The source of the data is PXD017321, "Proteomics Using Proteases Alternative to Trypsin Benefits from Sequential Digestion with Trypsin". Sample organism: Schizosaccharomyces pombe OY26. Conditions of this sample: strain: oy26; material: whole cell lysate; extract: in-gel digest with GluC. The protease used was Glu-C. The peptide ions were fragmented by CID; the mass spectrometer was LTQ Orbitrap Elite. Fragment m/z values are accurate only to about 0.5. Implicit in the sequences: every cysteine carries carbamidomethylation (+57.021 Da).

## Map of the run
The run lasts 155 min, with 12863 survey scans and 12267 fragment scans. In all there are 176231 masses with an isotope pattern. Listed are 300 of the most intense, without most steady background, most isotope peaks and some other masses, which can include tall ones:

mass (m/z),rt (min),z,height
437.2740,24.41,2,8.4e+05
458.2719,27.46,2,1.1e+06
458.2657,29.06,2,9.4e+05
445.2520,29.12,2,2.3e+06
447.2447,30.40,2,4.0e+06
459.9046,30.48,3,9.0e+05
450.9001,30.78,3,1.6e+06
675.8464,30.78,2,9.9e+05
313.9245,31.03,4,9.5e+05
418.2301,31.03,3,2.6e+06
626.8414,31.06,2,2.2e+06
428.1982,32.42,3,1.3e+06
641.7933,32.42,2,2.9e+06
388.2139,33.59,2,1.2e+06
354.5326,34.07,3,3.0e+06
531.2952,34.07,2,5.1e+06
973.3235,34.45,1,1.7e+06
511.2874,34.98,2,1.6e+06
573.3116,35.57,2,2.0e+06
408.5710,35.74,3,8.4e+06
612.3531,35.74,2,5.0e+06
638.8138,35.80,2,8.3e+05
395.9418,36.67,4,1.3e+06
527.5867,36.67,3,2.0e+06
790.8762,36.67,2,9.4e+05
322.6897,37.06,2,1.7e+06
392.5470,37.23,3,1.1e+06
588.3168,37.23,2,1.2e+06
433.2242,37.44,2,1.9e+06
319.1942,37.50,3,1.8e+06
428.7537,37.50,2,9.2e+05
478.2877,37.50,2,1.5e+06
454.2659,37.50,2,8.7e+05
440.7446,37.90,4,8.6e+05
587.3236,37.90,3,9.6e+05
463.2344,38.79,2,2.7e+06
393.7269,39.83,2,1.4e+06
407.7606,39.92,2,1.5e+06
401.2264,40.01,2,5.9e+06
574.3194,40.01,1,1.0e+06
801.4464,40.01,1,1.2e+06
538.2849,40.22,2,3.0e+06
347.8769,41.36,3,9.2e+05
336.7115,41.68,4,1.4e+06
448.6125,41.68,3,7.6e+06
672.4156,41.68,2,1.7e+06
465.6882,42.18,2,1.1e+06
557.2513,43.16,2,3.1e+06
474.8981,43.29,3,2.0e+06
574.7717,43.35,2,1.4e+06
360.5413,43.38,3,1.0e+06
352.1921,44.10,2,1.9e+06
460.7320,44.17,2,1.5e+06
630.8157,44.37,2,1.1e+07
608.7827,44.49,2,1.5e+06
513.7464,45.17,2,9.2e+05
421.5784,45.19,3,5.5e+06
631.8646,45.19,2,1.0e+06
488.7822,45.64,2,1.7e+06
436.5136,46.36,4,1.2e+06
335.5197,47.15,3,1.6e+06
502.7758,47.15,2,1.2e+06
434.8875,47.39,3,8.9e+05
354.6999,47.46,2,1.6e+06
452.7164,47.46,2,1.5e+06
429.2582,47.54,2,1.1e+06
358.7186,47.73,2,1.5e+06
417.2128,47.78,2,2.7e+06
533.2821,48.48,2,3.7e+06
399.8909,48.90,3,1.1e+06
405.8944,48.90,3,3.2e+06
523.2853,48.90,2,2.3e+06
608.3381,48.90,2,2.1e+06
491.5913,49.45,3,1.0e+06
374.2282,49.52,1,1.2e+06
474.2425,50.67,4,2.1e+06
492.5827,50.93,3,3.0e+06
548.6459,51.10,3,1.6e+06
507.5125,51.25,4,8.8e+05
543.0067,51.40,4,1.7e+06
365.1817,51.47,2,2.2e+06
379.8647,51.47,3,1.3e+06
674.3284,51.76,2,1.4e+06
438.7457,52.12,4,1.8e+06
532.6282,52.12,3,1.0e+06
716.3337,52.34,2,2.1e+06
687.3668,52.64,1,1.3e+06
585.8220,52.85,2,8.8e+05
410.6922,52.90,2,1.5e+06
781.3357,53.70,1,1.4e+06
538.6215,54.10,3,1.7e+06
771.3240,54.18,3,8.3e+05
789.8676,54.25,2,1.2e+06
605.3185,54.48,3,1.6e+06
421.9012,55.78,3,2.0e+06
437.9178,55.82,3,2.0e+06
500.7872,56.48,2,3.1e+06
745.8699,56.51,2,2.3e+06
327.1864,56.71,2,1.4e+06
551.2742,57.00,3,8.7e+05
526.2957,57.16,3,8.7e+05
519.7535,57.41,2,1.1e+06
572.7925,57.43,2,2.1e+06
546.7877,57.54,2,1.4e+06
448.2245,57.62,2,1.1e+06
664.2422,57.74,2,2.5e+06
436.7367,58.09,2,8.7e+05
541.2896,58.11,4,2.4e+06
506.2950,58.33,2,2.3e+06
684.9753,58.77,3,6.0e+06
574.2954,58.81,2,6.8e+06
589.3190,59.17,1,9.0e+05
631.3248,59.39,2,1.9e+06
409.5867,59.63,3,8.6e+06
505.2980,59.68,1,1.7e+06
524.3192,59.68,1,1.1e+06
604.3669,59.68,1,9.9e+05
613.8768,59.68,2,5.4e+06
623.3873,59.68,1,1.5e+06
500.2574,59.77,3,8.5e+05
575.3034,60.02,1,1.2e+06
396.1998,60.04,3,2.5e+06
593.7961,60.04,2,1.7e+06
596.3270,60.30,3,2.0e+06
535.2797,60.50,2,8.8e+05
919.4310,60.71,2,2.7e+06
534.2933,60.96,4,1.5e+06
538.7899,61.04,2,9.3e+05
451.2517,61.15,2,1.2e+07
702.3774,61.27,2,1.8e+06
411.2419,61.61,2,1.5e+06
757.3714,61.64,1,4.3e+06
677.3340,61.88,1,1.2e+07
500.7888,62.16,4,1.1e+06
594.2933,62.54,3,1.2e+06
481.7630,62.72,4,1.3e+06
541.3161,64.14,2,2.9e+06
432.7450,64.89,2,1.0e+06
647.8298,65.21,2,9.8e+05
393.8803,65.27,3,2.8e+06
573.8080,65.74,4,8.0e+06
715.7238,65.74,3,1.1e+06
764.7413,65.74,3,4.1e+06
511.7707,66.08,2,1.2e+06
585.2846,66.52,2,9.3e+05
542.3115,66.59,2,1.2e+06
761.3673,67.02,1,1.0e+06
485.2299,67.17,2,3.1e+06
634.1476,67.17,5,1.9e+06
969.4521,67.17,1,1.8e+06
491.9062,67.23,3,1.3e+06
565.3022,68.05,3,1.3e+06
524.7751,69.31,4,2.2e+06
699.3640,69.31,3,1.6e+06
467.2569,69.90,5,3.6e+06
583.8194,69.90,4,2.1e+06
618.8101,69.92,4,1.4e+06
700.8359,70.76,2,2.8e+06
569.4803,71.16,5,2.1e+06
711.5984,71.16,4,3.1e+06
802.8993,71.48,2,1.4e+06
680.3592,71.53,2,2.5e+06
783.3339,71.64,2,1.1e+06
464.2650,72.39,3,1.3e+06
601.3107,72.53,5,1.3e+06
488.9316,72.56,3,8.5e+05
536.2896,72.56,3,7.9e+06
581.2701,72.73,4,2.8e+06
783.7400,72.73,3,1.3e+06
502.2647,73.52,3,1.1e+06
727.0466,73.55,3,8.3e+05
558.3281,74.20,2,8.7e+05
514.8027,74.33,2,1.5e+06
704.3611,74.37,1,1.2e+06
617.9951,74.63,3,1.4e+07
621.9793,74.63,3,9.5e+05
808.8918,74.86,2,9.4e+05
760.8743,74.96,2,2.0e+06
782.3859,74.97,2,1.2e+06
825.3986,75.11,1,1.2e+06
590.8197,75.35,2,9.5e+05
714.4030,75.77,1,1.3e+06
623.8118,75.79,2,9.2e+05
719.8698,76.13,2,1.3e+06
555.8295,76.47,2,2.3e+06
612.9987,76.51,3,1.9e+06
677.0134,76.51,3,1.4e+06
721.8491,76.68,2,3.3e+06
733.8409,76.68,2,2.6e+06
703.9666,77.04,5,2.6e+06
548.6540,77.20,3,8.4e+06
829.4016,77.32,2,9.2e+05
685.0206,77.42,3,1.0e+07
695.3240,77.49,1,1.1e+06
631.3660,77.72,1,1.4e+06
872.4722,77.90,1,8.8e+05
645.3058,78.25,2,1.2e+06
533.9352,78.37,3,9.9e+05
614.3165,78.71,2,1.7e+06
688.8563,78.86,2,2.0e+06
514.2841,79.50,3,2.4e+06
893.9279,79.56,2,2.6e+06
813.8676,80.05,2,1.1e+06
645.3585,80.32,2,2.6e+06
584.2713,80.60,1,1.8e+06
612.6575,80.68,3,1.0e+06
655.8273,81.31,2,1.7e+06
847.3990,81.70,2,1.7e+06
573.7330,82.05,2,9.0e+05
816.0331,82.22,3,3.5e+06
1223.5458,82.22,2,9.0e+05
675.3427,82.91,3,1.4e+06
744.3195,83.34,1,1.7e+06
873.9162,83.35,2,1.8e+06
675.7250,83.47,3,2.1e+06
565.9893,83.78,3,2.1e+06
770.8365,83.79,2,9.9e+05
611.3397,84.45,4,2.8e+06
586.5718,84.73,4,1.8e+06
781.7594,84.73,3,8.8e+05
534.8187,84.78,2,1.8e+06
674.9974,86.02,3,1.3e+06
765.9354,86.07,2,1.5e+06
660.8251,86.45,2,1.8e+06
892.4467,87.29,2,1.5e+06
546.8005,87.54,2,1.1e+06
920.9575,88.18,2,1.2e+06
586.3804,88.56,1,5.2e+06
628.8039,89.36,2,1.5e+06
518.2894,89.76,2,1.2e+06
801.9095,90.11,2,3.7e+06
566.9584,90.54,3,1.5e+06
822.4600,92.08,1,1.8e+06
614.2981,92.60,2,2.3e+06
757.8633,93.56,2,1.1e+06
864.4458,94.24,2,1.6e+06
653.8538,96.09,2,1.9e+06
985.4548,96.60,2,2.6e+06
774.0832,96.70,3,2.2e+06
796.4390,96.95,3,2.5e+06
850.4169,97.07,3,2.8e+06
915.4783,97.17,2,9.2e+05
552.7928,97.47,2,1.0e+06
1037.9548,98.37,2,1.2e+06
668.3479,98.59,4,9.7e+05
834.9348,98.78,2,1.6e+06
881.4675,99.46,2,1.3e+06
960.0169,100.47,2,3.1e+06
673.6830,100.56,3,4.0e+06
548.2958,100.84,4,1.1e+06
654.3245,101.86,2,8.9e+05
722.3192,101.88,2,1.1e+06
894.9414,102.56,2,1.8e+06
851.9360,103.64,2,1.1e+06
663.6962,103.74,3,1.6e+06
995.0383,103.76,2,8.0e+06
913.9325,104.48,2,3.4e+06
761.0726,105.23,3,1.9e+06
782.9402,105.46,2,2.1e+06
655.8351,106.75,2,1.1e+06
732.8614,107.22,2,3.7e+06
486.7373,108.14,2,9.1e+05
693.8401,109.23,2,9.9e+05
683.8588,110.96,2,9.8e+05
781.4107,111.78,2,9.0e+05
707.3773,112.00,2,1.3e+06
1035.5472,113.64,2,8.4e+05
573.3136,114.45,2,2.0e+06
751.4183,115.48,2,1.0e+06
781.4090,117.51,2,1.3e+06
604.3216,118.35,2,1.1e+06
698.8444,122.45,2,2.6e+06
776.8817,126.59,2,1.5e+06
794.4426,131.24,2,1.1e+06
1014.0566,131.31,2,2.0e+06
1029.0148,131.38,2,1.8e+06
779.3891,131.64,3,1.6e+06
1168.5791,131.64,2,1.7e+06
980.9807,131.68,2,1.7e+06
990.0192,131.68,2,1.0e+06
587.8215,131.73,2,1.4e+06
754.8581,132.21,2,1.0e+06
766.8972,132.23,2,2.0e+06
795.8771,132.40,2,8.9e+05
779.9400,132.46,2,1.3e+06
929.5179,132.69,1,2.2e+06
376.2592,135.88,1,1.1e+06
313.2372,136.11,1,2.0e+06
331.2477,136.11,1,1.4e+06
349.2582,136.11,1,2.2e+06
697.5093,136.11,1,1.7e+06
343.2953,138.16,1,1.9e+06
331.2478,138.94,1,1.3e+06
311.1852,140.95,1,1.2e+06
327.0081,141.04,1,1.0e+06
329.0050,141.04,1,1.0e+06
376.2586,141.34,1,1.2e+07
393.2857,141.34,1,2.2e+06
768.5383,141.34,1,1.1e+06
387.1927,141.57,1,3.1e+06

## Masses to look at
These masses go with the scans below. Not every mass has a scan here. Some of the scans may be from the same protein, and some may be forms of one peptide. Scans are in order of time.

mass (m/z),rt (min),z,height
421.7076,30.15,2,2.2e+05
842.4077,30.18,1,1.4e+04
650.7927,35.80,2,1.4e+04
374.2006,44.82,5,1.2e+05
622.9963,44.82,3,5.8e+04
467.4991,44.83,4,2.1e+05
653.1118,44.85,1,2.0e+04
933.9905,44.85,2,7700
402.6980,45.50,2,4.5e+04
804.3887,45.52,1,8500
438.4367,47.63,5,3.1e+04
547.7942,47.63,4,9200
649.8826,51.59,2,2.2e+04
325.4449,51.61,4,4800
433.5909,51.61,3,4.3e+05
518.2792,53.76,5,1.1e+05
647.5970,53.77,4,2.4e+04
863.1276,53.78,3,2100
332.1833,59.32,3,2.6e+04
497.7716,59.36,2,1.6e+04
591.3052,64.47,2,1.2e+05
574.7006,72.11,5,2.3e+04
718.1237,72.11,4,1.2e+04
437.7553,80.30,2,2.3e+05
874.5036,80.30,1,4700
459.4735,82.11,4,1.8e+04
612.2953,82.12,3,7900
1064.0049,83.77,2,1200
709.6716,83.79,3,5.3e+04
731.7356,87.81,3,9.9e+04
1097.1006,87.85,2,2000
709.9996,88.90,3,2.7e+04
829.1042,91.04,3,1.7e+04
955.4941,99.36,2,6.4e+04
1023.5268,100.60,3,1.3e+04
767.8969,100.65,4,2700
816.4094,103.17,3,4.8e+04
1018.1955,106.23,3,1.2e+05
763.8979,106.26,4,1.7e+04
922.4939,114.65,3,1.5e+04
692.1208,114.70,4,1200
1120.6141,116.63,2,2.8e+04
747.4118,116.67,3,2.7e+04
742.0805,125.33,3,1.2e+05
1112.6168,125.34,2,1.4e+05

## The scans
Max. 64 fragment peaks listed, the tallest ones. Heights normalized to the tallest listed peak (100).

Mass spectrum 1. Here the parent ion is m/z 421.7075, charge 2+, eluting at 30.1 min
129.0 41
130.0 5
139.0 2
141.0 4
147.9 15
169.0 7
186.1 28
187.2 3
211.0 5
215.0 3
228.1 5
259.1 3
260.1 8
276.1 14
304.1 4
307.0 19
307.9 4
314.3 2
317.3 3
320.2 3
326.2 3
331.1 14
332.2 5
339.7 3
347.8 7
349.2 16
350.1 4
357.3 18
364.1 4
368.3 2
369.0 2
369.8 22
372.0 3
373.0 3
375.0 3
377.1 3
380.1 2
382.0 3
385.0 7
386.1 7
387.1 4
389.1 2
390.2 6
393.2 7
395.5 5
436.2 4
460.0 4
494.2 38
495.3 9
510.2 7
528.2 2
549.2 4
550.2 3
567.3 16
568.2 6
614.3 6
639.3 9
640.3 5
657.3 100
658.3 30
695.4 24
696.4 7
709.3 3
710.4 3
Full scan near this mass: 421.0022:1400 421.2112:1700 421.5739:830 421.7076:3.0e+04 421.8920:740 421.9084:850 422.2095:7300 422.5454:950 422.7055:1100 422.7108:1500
Best candidate: GKYSMKE
Assignment confidence: 99%
Close rivals: none close
Fragment assignments:
- 147.9: y1
- 186.1: b2
- 276.1: y2
- 331.1: b3-H2O
- 349.2: b3
- 350.1: b3 M+1
- 390.2: y3-NH3
- 436.2: b4
- 494.2: y4
- 495.3: y4 M+1
- 549.2: b5-H2O
- 567.3: b5
- 568.2: b5 M+1
- 639.3: y5-H2O
- 657.3: y5
- 658.3: y5 M+1
- 695.4: b6
- 696.4: b6 M+1

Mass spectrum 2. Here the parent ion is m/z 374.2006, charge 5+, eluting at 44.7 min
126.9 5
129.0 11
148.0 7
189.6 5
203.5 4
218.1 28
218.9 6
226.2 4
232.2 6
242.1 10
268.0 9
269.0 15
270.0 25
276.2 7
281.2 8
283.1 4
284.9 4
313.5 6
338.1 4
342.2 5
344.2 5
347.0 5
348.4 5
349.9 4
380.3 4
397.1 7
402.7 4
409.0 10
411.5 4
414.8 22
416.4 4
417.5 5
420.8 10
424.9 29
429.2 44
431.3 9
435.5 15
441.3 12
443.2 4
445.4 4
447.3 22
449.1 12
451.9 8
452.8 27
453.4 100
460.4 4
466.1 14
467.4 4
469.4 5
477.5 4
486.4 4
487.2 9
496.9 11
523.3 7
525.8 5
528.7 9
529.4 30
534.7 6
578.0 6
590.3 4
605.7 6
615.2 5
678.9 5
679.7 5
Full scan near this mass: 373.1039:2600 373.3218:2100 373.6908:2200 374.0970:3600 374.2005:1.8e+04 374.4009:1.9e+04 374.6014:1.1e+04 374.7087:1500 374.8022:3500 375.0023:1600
Best candidate: GPKPMDSSHIKVTNVKE
Assignment confidence: 99%
Close rivals: none close
Fragment assignments:
- 148.0: y1
- 276.2: y2
- 283.1: b3
- 380.3: b4
- 414.8: y11 3+
- 453.4: y12 3+
- 466.1: y8 2+
- 496.9: y13 3+
- 529.4: y14 3+
- 590.3: y5
- 678.9: y12 2+

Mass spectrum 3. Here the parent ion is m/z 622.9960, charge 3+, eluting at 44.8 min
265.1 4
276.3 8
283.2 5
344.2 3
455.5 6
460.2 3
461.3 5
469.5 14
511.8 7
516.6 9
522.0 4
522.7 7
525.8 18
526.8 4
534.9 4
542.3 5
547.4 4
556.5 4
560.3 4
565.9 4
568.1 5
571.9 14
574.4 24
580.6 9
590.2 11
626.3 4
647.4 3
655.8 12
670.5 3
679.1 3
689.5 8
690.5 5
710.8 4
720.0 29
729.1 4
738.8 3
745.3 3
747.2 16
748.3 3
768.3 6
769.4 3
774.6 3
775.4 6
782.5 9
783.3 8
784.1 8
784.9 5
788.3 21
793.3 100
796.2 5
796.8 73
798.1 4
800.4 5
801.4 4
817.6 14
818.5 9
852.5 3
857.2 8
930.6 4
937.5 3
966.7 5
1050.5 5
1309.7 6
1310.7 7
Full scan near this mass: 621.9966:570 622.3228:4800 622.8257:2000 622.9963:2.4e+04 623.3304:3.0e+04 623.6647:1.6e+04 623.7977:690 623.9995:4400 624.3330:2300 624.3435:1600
Same neutral mass as scan 2, in a different charge state and at about the same time. The peaks in common include that scan's b3, y2 and y12 2+.
Best candidate: GPKPMDSSHIKVTNVKE
Assignment confidence: 99%
Close rivals: none close
Fragment assignments:
- 276.3: y2
- 283.2: b3
- 469.5: b9 2+
- 525.8: b10 2+
- 571.9: y15 3+
- 574.4: b16 3+
- 590.2: b11 2+ or y5
- 626.3: b6
- 679.1: y12 2+
- 689.5: y6
- 747.2: b14 2+
- 782.5: b8-H2O
- 784.1: y14-H2O 2+
- 793.3: y14 2+
- 796.8: b15 2+
- 800.4: b8
- 817.6: y7
- 818.5: y7 M+1
- 857.2: y15 2+
- 930.6: y8
- 937.5: b9
- 1050.5: b10

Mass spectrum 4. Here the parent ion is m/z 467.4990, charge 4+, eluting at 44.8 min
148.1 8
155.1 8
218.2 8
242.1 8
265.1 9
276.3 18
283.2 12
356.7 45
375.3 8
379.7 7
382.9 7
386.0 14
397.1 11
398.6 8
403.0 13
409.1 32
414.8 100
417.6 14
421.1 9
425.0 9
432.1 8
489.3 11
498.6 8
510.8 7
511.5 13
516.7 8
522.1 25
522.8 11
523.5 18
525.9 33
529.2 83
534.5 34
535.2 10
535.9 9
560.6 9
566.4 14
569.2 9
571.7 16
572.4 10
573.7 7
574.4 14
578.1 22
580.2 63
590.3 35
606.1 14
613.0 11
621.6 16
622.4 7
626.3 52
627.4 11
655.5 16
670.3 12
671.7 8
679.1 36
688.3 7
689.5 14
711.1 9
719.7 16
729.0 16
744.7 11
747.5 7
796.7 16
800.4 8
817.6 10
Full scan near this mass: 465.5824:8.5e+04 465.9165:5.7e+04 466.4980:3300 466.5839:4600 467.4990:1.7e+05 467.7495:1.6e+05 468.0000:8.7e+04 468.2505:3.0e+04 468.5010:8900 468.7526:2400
Same neutral mass as scan 2, at another charge and at about the same time. The peaks in common include that scan's b3, y1, y2, y5, y11 3+, y12 2+ and y14 3+.
Best candidate: GPKPMDSSHIKVTNVKE
Assignment confidence: 99%
Close rivals: none close
Fragment assignments:
- 148.1: y1
- 155.1: b2
- 276.3: y2
- 283.2: b3
- 356.7: y9 3+
- 375.3: y3
- 414.8: y11 3+
- 489.3: y4
- 498.6: b14 3+
- 511.5: b5
- 525.9: b10 2+
- 529.2: y14 3+
- 534.5: y9 2+
- 578.1: y10 2+
- 590.3: y5
- 621.6: y11 2+
- 626.3: b6
- 627.4: b6 M+1
- 679.1: y12 2+
- 689.5: y6
- 744.7: y13 2+
- 796.7: b15 2+
- 800.4: b8
- 817.6: y7

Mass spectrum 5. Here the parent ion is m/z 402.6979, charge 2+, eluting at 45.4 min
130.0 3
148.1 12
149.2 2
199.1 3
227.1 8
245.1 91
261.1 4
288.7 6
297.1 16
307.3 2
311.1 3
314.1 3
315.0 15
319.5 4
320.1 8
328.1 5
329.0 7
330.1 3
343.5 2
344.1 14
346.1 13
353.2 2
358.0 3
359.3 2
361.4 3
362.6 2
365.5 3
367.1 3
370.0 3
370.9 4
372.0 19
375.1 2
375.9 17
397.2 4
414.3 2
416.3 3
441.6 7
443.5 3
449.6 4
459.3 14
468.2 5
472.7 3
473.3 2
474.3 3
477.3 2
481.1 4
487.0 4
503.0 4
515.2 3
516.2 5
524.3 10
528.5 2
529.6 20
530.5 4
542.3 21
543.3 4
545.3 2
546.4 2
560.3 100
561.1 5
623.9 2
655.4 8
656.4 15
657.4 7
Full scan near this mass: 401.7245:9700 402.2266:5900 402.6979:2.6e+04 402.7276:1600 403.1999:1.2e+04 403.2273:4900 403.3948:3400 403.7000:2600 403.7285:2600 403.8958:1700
Best candidate: KGWSTPE
Assignment confidence: 99%
Close rivals: none close
Fragment assignments:
- 148.1: y1
- 227.1: y2-H2O
- 245.1: y2
- 344.1: a3
- 346.1: y3
- 459.3: b4
- 542.3: b5-H2O
- 560.3: b5
- 561.1: b5 M+1

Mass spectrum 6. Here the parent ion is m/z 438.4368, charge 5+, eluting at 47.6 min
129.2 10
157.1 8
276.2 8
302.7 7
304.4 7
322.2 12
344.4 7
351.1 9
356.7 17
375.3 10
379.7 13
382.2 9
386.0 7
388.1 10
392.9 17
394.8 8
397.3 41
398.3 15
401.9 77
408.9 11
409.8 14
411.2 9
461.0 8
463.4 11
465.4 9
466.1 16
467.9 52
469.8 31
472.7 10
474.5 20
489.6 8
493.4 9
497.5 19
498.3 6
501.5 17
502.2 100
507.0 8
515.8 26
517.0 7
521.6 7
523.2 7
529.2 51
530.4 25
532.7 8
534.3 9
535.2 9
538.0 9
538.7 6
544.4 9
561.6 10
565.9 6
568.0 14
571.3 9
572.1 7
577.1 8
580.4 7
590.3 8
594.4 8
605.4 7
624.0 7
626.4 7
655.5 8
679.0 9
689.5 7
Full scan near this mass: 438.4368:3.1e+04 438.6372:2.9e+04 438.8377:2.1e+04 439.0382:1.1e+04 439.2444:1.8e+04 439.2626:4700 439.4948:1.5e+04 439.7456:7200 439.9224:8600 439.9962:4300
Relative to scan 4, the neutral mass is about 321.18 Da heavier. The peaks in common include that scan's y2, y3, y5, y6, y12 2+ and y14 3+.
Best candidate: ALHGPKPMDSSHIKVTNVKE
Assignment confidence: 99%
Close rivals: none close
Fragment assignments:
- 276.2: y2
- 322.2: b3
- 375.3: y3
- 474.5: b9 2+
- 529.2: y14 3+
- 590.3: y5
- 679.0: y12 2+
- 689.5: y6

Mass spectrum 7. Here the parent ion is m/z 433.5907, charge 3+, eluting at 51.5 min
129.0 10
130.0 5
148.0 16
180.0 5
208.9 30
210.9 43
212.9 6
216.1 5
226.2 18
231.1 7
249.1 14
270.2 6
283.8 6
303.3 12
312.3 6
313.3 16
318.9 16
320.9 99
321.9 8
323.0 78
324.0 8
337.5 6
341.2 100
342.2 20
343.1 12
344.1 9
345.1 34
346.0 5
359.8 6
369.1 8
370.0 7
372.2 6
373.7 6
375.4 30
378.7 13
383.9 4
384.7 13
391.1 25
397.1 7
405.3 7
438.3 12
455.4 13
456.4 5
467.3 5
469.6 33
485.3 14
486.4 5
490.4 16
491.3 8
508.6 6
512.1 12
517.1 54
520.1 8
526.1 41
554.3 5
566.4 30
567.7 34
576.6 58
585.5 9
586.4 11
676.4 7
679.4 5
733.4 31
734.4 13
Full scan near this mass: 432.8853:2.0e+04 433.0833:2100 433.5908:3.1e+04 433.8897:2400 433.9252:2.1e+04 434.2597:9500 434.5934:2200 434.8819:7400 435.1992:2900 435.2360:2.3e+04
Best candidate: RLAPKGWKITE
Assignment confidence: 99%
Close rivals: none close
Fragment assignments:
- 129.0: a1
- 148.0: y1
- 231.1: y2-H2O
- 249.1: y2
- 270.2: b2
- 283.8: b5 2+
- 303.3: b6-H2O 2+
- 312.3: b6 2+
- 313.3: a3
- 341.2: b3
- 384.7: b10 3+
- 405.3: b7 2+
- 438.3: b4
- 469.6: b8 2+
- 490.4: y4
- 526.1: b9 2+
- 566.4: b5
- 576.6: b10 2+
- 676.4: y5
- 733.4: y6
- 734.4: y6 M+1

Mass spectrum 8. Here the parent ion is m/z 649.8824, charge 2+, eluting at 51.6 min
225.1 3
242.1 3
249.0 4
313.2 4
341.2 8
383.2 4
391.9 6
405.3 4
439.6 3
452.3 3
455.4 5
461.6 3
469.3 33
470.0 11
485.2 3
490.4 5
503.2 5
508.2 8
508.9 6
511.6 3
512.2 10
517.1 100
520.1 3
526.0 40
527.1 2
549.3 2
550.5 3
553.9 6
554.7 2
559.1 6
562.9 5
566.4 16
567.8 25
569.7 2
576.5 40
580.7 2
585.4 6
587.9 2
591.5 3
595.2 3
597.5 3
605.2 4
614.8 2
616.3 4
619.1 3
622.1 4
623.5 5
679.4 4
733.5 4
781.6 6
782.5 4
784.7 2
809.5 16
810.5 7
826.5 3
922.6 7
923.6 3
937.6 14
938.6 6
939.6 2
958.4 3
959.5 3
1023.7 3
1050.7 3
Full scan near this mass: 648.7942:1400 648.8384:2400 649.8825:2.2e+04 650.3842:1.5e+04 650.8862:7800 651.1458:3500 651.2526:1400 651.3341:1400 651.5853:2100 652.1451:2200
The same neutral mass as scan 7, at another charge and at about the same time. Shared peaks include that scan's b3, b5, b8 2+, b9 2+, b10 2+, y4 and y6.
Best candidate: RLAPKGWKITE
Assignment confidence: 99%
Close rivals: none close
Fragment assignments:
- 341.2: b3
- 469.3: b8 2+
- 490.4: y4
- 517.1: b9-H2O 2+
- 526.0: b9 2+
- 566.4: b5
- 576.5: b10 2+
- 623.5: b6
- 733.5: y6
- 809.5: b7
- 810.5: b7 M+1
- 937.6: b8
- 938.6: b8 M+1
- 1050.7: b9

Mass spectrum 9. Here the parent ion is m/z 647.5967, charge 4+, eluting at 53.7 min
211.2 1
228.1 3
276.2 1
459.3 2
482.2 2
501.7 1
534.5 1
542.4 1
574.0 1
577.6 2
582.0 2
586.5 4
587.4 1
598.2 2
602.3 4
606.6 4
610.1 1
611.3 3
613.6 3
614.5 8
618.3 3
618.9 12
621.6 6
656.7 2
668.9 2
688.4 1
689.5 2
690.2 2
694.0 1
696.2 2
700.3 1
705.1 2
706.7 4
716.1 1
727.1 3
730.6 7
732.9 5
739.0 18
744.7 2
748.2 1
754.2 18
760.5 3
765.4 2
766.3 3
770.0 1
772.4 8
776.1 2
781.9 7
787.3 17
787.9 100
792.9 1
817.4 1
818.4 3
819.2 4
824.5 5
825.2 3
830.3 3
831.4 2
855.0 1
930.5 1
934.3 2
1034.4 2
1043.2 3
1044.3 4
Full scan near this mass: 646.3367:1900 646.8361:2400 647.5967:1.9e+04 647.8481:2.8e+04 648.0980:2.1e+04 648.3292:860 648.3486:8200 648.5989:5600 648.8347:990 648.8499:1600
Best candidate: VQTAALHGPKPMDSSHIKVTNVKE
Assignment confidence: 99%
Close rivals: none close
Fragment assignments:
- 228.1: b2
- 621.6: y11 2+
- 754.2: y21 3+
- 760.5: b8-H2O
- 934.3: y17 2+

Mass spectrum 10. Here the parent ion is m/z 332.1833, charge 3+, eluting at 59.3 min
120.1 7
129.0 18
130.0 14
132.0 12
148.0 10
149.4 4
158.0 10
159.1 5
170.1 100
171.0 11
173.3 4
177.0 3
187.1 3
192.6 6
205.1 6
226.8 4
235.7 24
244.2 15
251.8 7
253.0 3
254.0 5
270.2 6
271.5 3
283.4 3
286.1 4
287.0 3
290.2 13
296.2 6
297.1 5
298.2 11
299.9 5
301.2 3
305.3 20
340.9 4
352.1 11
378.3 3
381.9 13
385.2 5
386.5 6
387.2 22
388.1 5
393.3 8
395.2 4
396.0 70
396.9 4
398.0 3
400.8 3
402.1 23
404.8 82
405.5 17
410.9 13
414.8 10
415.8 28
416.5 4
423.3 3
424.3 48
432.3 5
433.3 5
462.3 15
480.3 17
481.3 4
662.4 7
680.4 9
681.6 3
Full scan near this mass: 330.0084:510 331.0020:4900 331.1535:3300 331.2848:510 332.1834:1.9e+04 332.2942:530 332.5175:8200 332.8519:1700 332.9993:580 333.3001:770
Best candidate: WKSLKFGE
Assignment confidence: 99%
Close rivals: none close
Fragment assignments:
- 120.1: imm(F)
- 148.0: y1
- 158.0: b2 2+
- 205.1: y2
- 298.2: b2-NH3
- 352.1: y3
- 396.0: b6 2+
- 402.1: b3
- 404.8: y7 2+
- 424.3: b7 2+
- 480.3: y4
- 481.3: y4 M+1
- 680.4: y6
- 681.6: y6 M+1

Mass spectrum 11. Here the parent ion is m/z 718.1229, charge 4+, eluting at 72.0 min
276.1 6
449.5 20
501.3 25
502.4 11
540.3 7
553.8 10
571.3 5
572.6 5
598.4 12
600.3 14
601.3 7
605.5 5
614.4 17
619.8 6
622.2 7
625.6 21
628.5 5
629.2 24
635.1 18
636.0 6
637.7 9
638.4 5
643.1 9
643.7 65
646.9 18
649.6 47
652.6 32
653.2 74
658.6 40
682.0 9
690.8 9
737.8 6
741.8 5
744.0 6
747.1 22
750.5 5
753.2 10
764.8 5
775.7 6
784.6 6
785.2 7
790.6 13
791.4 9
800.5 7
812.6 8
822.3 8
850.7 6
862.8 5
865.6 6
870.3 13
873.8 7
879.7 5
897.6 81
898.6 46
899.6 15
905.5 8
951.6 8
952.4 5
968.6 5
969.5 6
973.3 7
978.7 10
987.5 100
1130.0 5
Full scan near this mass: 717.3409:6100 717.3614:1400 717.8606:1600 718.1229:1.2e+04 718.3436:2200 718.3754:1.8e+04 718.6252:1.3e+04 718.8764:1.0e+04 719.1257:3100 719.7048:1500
Best candidate: SVRAWPGGTGHYKLGGNYAPSVLPQKE
Assignment confidence: 99%
Close rivals: none close
Fragment assignments:
- 276.1: y2
- 449.5: y8 2+
- 501.3: y4
- 502.4: y4 M+1
- 553.8: b11 2+
- 600.3: b5
- 601.3: b5 M+1
- 614.4: y5
- 658.6: b19 3+
- 747.1: b14-H2O 2+ or b22-H2O 3+
- 790.6: b23 3+
- 800.5: y7
- 870.3: b17 2+
- 897.6: y8
- 898.6: y8 M+1
- 968.6: y9
- 969.5: b10

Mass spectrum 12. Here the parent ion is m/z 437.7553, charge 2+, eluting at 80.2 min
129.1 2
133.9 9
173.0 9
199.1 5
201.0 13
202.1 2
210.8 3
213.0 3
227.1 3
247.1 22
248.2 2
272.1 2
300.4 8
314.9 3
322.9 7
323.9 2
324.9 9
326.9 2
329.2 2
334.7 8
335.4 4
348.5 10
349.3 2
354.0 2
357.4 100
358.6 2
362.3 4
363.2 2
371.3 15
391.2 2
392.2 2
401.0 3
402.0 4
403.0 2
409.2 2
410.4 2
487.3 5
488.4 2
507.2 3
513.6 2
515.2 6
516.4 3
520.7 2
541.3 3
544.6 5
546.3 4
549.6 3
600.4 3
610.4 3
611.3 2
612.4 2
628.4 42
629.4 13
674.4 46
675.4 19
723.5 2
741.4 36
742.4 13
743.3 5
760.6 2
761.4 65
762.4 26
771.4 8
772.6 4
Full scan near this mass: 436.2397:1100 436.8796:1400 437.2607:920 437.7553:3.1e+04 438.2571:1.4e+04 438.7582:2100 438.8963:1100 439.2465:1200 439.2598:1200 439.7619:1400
Best candidate: ISKWILD
Assignment confidence: 99%
Close rivals: none close
Fragment assignments:
- 133.9: y1
- 173.0: a2
- 201.0: b2
- 247.1: y2
- 329.2: b3
- 371.3: b6 2+
- 515.2: b4
- 516.4: b4 M+1
- 546.3: y4
- 600.4: a5
- 610.4: b5-H2O
- 628.4: b5
- 629.4: b5 M+1
- 674.4: y5
- 675.4: y5 M+1
- 741.4: b6
- 742.4: b6 M+1
- 761.4: y6
- 762.4: y6 M+1

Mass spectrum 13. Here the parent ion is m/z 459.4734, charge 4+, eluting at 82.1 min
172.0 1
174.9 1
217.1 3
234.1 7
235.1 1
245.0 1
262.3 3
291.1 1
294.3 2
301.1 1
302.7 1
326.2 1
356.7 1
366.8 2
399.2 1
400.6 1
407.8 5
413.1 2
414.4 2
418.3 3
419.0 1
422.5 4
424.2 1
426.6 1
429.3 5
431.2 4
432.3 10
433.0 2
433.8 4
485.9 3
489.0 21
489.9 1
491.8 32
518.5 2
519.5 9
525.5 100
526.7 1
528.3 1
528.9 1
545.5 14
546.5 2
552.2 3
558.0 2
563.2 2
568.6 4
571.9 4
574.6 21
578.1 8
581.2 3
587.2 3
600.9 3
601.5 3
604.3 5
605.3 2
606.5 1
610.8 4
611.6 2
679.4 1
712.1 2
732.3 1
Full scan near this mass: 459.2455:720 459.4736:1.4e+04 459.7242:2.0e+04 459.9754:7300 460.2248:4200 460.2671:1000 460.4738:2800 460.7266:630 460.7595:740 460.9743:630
Best candidate: NFTDHMLIMKWNRE
Assignment confidence: 99%
Close rivals: none close
Fragment assignments:
- 234.1: a2
- 262.3: b2
- 366.8: y5 2+
- 418.3: y3
- 432.3: y6 2+
- 489.0: y7 2+
- 491.8: y11 3+
- 519.5: y12-H2O 3+
- 525.5: y12 3+
- 545.5: y8 2+
- 574.6: y13 3+
- 604.3: y4
- 605.3: y4 M+1
- 610.8: y9 2+

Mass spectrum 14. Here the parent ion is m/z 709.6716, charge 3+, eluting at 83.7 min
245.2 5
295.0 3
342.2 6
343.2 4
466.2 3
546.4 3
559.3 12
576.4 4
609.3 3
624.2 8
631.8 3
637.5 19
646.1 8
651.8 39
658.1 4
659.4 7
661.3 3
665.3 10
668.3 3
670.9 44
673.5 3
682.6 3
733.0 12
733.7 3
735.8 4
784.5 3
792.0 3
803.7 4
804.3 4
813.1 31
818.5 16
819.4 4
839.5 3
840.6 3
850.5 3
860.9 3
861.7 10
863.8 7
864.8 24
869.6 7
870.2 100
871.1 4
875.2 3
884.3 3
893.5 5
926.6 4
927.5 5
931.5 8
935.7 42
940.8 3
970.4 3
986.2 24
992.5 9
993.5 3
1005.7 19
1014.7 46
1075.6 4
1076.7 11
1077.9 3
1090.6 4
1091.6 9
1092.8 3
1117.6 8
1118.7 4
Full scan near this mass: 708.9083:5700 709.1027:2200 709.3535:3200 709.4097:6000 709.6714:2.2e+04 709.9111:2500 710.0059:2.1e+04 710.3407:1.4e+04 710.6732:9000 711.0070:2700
Best candidate: VGTMNCFTVWINKNGEKE
Assignment confidence: 99%
Close rivals: none close
Fragment assignments:
- 559.3: y9 2+ or y5-NH3
- 576.4: y5
- 624.2: y15 3+
- 646.1: b6-NH3 or b11-H2O 2+
- 659.4: y11 2+
- 670.9: y17-H2O 3+
- 733.0: y12 2+
- 813.1: y13 2+
- 818.5: y7
- 819.4: y7 M+1
- 861.7: b15 2+ or y14-NH3 2+
- 870.2: y14 2+
- 893.5: b8-H2O
- 931.5: y8
- 935.7: y15 2+
- 986.2: y16 2+
- 992.5: b9-H2O
- 993.5: b9-H2O M+1
- 1005.7: y17-H2O 2+
- 1014.7: y17 2+
- 1117.6: y9
- 1118.7: y9 M+1

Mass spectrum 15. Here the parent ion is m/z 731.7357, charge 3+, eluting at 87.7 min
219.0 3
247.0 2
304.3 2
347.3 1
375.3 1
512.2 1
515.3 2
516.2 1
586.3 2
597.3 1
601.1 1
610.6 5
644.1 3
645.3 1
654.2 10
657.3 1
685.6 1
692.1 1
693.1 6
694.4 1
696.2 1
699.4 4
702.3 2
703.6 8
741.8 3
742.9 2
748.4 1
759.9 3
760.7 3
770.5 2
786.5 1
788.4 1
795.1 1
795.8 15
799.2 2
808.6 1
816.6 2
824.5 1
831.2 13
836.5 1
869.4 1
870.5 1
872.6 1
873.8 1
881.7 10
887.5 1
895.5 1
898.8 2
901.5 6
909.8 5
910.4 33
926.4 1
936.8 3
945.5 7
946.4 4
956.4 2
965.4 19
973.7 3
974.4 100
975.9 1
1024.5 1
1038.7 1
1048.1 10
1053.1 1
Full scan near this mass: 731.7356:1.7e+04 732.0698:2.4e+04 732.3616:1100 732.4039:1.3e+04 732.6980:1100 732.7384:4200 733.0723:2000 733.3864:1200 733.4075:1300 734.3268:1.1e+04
Best candidate: VFGAGTAALVSPVKAINYKGTE
Assignment confidence: 99%
Close rivals: none close
Fragment assignments:
- 247.0: b2
- 304.3: b3
- 610.6: y11 2+
- 654.2: y12 2+
- 703.6: y13 2+
- 741.8: b16 2+
- 759.9: y14 2+
- 795.8: y15 2+
- 799.2: b17 2+
- 831.2: y16 2+
- 881.7: y17 2+
- 910.4: y18 2+
- 945.5: y19 2+
- 965.4: y20-H2O 2+ or y20-NH3 2+
- 974.4: y20 2+ or b11

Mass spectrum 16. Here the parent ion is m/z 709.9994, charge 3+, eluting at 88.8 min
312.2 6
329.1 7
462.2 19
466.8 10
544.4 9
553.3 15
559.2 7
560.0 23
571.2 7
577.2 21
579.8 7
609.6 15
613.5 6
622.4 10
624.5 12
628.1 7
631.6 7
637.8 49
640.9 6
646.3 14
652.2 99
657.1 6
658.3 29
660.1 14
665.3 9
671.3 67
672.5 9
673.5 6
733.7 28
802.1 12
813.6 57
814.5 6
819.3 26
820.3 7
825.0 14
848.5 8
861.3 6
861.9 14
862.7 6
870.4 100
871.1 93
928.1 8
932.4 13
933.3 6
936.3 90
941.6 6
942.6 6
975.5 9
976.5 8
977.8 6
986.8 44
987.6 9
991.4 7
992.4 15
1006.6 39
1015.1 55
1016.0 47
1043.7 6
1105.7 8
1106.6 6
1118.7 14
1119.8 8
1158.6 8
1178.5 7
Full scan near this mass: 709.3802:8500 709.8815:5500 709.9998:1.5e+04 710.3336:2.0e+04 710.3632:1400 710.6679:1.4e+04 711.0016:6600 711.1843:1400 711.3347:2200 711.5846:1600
Relative to scan 14, this peptide measures about 0.98 Da heavier. Shared peaks include scan 14's y13 2+, y14 2+, y15 3+ and y17 2+.
Best candidate: VGTMNCFTVWINKN(+0.98)GEKE
Assignment confidence: 95%
Close rivals: none close
Fragment assignments:
- 462.2: y4
- 466.8: y8 2+
- 559.2: y5-H2O
- 560.0: y9 2+
- 577.2: y5
- 609.6: y10 2+
- 624.5: y15 3+
- 646.3: b6-NH3 or b11-H2O 2+
- 658.3: y16 3+
- 660.1: y11 2+
- 733.7: y12 2+
- 813.6: y13 2+
- 819.3: y7
- 820.3: y7 M+1
- 825.0: b14-H2O 2+
- 870.4: y14 2+
- 932.4: y8
- 933.3: y8 M+1
- 936.3: y15 2+
- 986.8: y16 2+
- 992.4: b9-H2O
- 1015.1: y17 2+
- 1118.7: y9
- 1119.8: y9 M+1
- 1178.5: b10-H2O

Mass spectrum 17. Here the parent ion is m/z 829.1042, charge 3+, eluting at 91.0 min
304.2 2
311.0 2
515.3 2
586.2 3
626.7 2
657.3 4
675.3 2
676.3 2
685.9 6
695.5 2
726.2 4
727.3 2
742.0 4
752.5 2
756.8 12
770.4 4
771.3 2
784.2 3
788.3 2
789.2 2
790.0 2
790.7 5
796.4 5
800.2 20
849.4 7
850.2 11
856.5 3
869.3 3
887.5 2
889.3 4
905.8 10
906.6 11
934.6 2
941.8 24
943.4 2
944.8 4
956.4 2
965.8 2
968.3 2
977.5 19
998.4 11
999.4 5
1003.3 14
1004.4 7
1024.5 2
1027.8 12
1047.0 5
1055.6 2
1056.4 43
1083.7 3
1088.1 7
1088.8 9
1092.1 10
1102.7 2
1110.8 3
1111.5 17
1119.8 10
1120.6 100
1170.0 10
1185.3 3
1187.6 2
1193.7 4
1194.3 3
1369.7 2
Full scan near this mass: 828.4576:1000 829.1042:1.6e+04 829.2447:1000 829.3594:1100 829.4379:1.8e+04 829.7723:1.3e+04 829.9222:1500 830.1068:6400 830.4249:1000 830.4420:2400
Against scan 15, the neutral mass is about 292.11 Da heavier. Recurring here: that scan's b3 and b16 2+. Moved by the same mass, divided by the ion's charge: scan 15's b17 2+ to 944.8 (b19 2+ here), y11 2+ to 756.8 (y13 2+ here), y12 2+ to 800.2 (y14 2+ here), y13 2+ to 849.4 (y15 2+ here), y14 2+ to 905.8 (y16 2+ here).
Best candidate: VFGAGTAALVSPVKAINYKGTEYE
Assignment confidence: 99%
Close rivals: none close
Fragment assignments:
- 304.2: b3
- 311.0: y2
- 657.3: b8-H2O
- 675.3: b8
- 726.2: y6
- 727.3: y6 M+1
- 742.0: b16 2+
- 756.8: y13 2+
- 770.4: b9-H2O
- 771.3: b9-H2O M+1
- 788.3: b9
- 800.2: y14 2+
- 849.4: y15 2+
- 887.5: b10
- 889.3: y7
- 905.8: y16 2+
- 941.8: y17 2+
- 944.8: b19 2+
- 956.4: b11-H2O
- 977.5: y18 2+
- 1003.3: y8
- 1004.4: y8 M+1
- 1027.8: y19 2+
- 1056.4: y20 2+
- 1088.1: b22 2+
- 1111.5: y22-H2O 2+ or y22-NH3 2+
- 1120.6: y22 2+
- 1170.0: b23 2+
- 1187.6: y10
- 1193.7: y23 2+
- 1369.7: b15

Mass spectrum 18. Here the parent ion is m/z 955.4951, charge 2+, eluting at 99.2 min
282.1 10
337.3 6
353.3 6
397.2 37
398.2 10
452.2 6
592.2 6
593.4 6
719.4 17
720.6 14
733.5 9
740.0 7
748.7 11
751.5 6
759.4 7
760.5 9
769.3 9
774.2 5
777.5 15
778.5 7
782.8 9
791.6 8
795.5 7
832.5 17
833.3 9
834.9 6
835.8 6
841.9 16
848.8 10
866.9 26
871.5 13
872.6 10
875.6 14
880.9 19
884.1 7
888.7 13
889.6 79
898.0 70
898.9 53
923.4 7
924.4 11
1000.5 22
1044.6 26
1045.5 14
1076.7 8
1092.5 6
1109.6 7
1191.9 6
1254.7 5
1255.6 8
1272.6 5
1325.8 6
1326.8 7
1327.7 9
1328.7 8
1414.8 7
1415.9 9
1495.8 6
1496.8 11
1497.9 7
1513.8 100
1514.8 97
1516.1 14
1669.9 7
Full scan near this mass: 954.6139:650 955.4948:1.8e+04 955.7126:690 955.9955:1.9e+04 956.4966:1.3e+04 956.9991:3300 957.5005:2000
Best candidate: IQYGKEPNNPWSVPALP
Assignment confidence: 99%
Close rivals: none close
Fragment assignments:
- 282.1: y3-H2O
- 397.2: y4
- 398.2: y4 M+1
- 719.4: b6
- 751.5: y7-H2O
- 769.3: y7
- 898.0: b16 2+
- 1044.6: b9
- 1045.5: b9 M+1
- 1076.7: y10-H2O
- 1327.7: b11
- 1328.7: b11 M+1
- 1414.8: b12
- 1495.8: b13-H2O
- 1496.8: b13-NH3
- 1497.9: b13-NH3 M+1
- 1513.8: b13
- 1514.8: b13 M+1

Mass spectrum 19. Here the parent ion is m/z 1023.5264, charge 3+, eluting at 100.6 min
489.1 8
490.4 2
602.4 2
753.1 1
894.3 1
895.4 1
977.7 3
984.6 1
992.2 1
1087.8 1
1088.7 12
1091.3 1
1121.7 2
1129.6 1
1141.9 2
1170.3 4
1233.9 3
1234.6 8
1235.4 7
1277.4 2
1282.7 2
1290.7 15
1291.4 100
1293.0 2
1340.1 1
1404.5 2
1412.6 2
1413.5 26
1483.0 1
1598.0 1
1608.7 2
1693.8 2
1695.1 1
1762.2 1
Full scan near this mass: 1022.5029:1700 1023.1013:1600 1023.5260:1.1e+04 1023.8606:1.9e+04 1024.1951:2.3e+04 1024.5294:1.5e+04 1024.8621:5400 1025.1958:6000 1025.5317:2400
Best candidate: VFGAGTAALVSPVKAINYKGTEYEIPM(+15.99)PE
Assignment confidence: 90%
Close rivals: none close
Fragment assignments:
- 489.1: y4
- 1234.6: b24 2+
- 1290.7: b25 2+
- 1291.4: y11-H2O
- 1412.6: b27 2+

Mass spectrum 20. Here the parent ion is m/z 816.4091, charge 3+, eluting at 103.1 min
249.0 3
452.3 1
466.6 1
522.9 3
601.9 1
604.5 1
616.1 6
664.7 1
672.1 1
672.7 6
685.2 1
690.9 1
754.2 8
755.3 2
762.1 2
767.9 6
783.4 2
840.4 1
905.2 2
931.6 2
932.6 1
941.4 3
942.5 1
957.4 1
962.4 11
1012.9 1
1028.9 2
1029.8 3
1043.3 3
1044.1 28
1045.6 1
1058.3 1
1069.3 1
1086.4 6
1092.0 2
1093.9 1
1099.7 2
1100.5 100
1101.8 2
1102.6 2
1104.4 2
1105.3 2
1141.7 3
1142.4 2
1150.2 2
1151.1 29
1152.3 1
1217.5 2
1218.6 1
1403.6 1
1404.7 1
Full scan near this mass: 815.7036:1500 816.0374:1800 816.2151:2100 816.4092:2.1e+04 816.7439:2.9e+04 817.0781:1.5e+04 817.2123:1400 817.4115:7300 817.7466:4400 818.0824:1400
Best candidate: AAKKGYAQILWLYGDEDYITE
Assignment confidence: 99%
Close rivals: none close
Fragment assignments:
- 249.0: y2
- 522.9: b10 2+
- 616.1: b11 2+
- 672.7: b12 2+
- 754.2: b13 2+
- 941.4: y8
- 942.5: y8 M+1
- 962.4: b17 2+
- 1086.4: y9-H2O
- 1100.5: b19 2+
- 1104.4: y9
- 1141.7: b20-H2O 2+
- 1217.5: y10
- 1218.6: y10 M+1

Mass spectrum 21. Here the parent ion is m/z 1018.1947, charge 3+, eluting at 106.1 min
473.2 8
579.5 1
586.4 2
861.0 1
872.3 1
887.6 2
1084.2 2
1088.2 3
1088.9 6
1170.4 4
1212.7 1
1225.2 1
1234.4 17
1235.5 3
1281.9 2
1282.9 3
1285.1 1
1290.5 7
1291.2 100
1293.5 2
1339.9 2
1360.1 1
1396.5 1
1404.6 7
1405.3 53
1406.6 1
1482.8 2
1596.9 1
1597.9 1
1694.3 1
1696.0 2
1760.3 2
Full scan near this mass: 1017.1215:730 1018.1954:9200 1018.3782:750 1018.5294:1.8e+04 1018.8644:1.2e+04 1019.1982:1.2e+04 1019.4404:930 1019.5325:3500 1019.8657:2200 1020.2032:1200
Against scan 19, the neutral mass is about 16.00 Da lighter. Shared peaks include that scan's b24 2+. Moved by the same mass, divided by the ion's charge: scan 19's b27 2+ to 1404.6, y4 to 473.2.
Best candidate: VFGAGTAALVSPVKAINYKGTEYEIPMPE
Assignment confidence: 90%
Close rivals: none close
Fragment assignments:
- 473.2: y4
- 1088.2: b22 2+
- 1234.4: b24 2+
- 1291.2: b25 2+
- 1404.6: b27 2+
- 1482.8: b16
- 1596.9: b17
- 1597.9: b17 M+1

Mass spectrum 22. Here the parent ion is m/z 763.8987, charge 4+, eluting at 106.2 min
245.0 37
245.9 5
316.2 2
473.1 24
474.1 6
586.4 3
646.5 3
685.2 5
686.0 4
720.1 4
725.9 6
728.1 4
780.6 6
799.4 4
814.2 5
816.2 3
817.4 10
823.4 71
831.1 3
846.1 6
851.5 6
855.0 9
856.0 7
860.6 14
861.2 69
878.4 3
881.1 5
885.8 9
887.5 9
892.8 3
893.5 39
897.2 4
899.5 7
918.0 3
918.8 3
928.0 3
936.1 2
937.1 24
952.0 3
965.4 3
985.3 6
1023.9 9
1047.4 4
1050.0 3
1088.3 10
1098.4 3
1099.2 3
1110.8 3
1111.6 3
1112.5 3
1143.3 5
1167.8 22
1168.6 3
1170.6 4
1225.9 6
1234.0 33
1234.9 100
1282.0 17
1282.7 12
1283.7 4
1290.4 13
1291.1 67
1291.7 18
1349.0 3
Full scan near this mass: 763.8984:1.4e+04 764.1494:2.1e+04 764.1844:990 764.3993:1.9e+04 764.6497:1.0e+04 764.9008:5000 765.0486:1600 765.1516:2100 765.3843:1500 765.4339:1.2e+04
The same neutral mass as scan 21, at another charge and at about the same time. Recurring here: scan 21's b22 2+, b24 2+, b25 2+ and y4.
Best candidate: VFGAGTAALVSPVKAINYKGTEYEIPMPE
Assignment confidence: 99%
Close rivals: none close
Fragment assignments:
- 245.0: y2
- 473.1: y4
- 474.1: y4 M+1
- 817.4: y22 3+ or b24-H2O 3+
- 823.4: b24 3+
- 887.5: b10
- 893.5: y25 3+ or b26 3+
- 937.1: b27 3+
- 1023.9: b21 2+
- 1088.3: b22 2+
- 1170.6: b13
- 1234.0: b24 2+
- 1282.0: b25-H2O 2+ or b25-NH3 2+
- 1291.1: b25 2+

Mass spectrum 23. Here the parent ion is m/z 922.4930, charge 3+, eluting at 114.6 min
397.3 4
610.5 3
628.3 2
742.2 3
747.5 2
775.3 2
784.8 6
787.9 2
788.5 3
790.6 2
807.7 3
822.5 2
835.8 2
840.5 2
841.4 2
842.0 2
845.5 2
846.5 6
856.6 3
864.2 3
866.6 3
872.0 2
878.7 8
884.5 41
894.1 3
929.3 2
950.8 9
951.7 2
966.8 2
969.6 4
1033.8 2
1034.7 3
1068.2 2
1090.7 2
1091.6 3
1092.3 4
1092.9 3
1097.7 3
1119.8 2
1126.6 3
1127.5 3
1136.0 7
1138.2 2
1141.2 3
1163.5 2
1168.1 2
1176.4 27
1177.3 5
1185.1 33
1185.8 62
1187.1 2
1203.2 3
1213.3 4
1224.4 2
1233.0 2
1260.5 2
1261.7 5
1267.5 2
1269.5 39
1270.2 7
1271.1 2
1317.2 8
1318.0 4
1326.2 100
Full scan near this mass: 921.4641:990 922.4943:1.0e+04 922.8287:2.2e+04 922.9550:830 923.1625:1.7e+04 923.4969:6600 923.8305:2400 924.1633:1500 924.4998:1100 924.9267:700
Best candidate: ISKWILDIQYGKEPNNPWSVPALP
Assignment confidence: 99%
Close rivals: none close
Fragment assignments:
- 397.3: y4
- 610.5: b5-H2O
- 856.6: b7
- 866.6: y8
- 884.5: b23 3+ or b15-H2O 2+
- 950.8: b16 2+
- 969.6: b8
- 1092.3: b18 2+
- 1097.7: b9
- 1176.4: b20-H2O 2+
- 1185.1: b20 2+
- 1269.5: b22 2+
- 1326.2: b23 2+

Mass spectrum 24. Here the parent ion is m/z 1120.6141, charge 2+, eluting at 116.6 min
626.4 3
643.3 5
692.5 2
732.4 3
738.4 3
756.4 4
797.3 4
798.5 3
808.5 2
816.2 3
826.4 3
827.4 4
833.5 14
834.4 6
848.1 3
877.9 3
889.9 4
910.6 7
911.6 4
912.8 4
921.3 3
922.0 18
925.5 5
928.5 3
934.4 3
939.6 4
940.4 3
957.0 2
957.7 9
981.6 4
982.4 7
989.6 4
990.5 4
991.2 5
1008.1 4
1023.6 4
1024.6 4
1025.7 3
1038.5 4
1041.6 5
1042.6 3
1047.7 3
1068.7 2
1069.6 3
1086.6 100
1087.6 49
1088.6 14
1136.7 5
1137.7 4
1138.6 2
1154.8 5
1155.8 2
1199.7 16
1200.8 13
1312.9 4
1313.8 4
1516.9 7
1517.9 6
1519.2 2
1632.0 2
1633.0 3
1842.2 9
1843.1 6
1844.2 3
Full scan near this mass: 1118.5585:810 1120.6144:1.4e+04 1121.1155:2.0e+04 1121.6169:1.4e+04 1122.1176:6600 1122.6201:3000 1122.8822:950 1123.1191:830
Best candidate: IITAPLDGM(+15.99)ILPGVTRDSILE
Assignment confidence: 99%
Close rivals: none close
Fragment assignments:
- 732.4: y6
- 833.5: y7
- 834.4: y7 M+1
- 910.6: b9-H2O
- 911.6: b9-H2O M+1
- 928.5: b9
- 989.6: y9
- 1023.6: b10-H2O
- 1041.6: b10
- 1042.6: b10 M+1
- 1068.7: y10-H2O
- 1069.6: y10-NH3
- 1086.6: y10
- 1087.6: y10 M+1
- 1136.7: b11-H2O
- 1137.7: b11-H2O M+1
- 1154.8: b11
- 1155.8: b11 M+1
- 1199.7: y11
- 1200.8: y11 M+1
- 1312.9: y12
- 1313.8: y12 M+1
- 1516.9: y14
- 1517.9: y14 M+1
- 1632.0: y15
- 1842.2: y17
- 1843.1: y17 M+1

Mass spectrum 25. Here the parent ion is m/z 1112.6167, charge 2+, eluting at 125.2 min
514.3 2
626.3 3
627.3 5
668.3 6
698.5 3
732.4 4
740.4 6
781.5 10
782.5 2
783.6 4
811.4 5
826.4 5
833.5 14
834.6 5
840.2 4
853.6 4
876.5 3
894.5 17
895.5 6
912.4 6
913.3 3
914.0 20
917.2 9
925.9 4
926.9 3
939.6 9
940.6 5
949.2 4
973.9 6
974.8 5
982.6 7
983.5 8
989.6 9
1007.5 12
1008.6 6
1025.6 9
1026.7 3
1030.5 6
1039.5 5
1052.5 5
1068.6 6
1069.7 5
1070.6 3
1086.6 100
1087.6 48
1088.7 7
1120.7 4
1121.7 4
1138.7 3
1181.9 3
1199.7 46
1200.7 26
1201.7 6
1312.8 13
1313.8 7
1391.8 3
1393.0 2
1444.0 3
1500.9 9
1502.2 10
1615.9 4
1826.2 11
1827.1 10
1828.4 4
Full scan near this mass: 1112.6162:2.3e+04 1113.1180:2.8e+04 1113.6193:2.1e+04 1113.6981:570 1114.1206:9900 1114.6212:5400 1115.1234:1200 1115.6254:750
Relative to scan 24, this peptide measures about 15.99 Da lighter. Shared peaks include scan 24's y6, y7, y9, y10, y11 and y12. Moved by the same mass: scan 24's b9 to 912.4, b10 to 1025.6, b11 to 1138.7, y14 to 1500.9, y15 to 1615.9.
Best candidate: IITAPLDGMILPGVTRDSILE
Assignment confidence: 99%
Close rivals: none close
Fragment assignments:
- 732.4: y6
- 781.5: b8
- 782.5: b8 M+1
- 833.5: y7
- 834.6: y7 M+1
- 894.5: b9-H2O
- 912.4: b9
- 913.3: b9 M+1
- 914.0: y17 2+
- 917.2: b18-H2O 2+
- 949.2: y18 2+
- 989.6: y9
- 1007.5: b10-H2O
- 1025.6: b10
- 1026.7: b10 M+1
- 1068.6: y10-H2O
- 1086.6: y10
- 1087.6: y10 M+1
- 1120.7: b11-H2O
- 1138.7: b11
- 1199.7: y11
- 1200.7: y11 M+1
- 1312.8: y12
- 1313.8: y12 M+1
- 1391.8: b14
- 1393.0: b14 M+1
- 1444.0: y13
- 1500.9: y14
- 1615.9: y15
- 1826.2: y17
- 1827.1: y17 M+1

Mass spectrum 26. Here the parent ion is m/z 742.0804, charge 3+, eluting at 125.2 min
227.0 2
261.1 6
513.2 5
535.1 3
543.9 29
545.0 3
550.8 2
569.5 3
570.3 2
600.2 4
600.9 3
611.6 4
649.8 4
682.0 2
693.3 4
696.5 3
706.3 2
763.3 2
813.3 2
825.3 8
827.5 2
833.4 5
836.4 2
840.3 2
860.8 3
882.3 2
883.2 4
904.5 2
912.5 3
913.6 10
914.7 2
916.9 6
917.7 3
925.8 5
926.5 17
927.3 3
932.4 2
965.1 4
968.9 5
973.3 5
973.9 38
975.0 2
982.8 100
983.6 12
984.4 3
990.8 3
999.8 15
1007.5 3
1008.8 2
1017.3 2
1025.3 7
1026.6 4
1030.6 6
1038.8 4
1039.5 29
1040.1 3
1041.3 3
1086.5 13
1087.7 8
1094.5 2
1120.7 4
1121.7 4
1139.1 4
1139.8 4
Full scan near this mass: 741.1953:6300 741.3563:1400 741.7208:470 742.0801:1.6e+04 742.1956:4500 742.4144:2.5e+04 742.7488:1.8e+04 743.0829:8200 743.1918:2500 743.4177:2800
Same neutral mass as scan 25, at another charge and at about the same time. Recurring here: scan 25's b9, y7, y10 and y17 2+.
Best candidate: IITAPLDGMILPGVTRDSILE
Assignment confidence: 99%
Close rivals: none close
Fragment assignments:
- 261.1: y2
- 513.2: b10 2+
- 543.9: y10 2+
- 833.4: y7
- 912.5: b9
- 913.6: y17 2+
- 926.5: b18 2+
- 932.4: y8
- 973.9: b19-H2O 2+ or b19-NH3 2+
- 982.8: b19 2+
- 999.8: y19 2+
- 1007.5: b10-H2O
- 1039.5: b20 2+
- 1086.5: y10
- 1087.7: y10 M+1

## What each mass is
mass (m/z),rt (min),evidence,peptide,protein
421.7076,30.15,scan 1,GKYSMKE,eca39
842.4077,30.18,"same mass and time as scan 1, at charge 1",GKYSMKE,eca39
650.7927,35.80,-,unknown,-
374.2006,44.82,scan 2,GPKPMDSSHIKVTNVKE,eca39
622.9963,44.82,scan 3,GPKPMDSSHIKVTNVKE,eca39
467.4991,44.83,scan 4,GPKPMDSSHIKVTNVKE,eca39
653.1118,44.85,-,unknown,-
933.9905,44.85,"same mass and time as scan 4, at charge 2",GPKPMDSSHIKVTNVKE,eca39
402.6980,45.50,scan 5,KGWSTPE,eca39
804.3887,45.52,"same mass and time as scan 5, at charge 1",KGWSTPE,eca39
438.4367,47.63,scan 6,ALHGPKPMDSSHIKVTNVKE,eca39
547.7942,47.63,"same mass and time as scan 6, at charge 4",ALHGPKPMDSSHIKVTNVKE,eca39
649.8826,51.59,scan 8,RLAPKGWKITE,eca39
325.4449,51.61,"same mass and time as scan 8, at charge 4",RLAPKGWKITE,eca39
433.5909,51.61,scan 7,RLAPKGWKITE,eca39
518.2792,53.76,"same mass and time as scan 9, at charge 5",VQTAALHGPKPMDSSHIKVTNVKE,eca39
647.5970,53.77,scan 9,VQTAALHGPKPMDSSHIKVTNVKE,eca39
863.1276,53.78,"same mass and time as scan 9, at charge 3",VQTAALHGPKPMDSSHIKVTNVKE,eca39
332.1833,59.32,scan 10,WKSLKFGE,eca39
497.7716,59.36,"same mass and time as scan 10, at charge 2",WKSLKFGE,eca39
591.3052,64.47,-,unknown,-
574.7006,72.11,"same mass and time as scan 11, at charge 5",SVRAWPGGTGHYKLGGNYAPSVLPQKE,eca39
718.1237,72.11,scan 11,SVRAWPGGTGHYKLGGNYAPSVLPQKE,eca39
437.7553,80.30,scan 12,ISKWILD,eca39
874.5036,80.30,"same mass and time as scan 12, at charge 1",ISKWILD,eca39
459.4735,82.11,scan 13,NFTDHMLIMKWNRE,eca39
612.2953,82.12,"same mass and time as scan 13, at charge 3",NFTDHMLIMKWNRE,eca39
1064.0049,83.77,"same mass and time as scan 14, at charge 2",VGTMNCFTVWINKNGEKE,eca39
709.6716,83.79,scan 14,VGTMNCFTVWINKNGEKE,eca39
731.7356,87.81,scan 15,VFGAGTAALVSPVKAINYKGTE,eca39
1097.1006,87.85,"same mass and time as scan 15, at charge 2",VFGAGTAALVSPVKAINYKGTE,eca39
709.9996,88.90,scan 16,VGTMNCFTVWINKN(+0.98)GEKE,eca39
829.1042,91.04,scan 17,VFGAGTAALVSPVKAINYKGTEYE,eca39
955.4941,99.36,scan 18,IQYGKEPNNPWSVPALP,eca39
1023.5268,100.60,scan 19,VFGAGTAALVSPVKAINYKGTEYEIPM(+15.99)PE,eca39
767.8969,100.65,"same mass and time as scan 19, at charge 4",VFGAGTAALVSPVKAINYKGTEYEIPM(+15.99)PE,eca39
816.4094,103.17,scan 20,AAKKGYAQILWLYGDEDYITE,eca39
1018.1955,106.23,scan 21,VFGAGTAALVSPVKAINYKGTEYEIPMPE,eca39
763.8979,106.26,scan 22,VFGAGTAALVSPVKAINYKGTEYEIPMPE,eca39
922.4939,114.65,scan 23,ISKWILDIQYGKEPNNPWSVPALP,eca39
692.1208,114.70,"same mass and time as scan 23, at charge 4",ISKWILDIQYGKEPNNPWSVPALP,eca39
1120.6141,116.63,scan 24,IITAPLDGM(+15.99)ILPGVTRDSILE,eca39
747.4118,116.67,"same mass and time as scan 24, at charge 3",IITAPLDGM(+15.99)ILPGVTRDSILE,eca39
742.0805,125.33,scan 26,IITAPLDGMILPGVTRDSILE,eca39
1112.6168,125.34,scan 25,IITAPLDGMILPGVTRDSILE,eca39

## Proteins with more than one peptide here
- Scans 1, 2, 3, 4, 5, 6, 7, 8, 9, 10, 11, 12, 13, 14, 15, 16, 17, 18, 19, 20, 21, 22, 23, 24, 25 and 26: 18 peptides of Branched-chain-amino-acid aminotransferase, mitochondrial (eca39, O14370). These scans cover residues 49-72, 79-107, 244-330, 335-352, 365-393 and 404-427 of its 427 residues.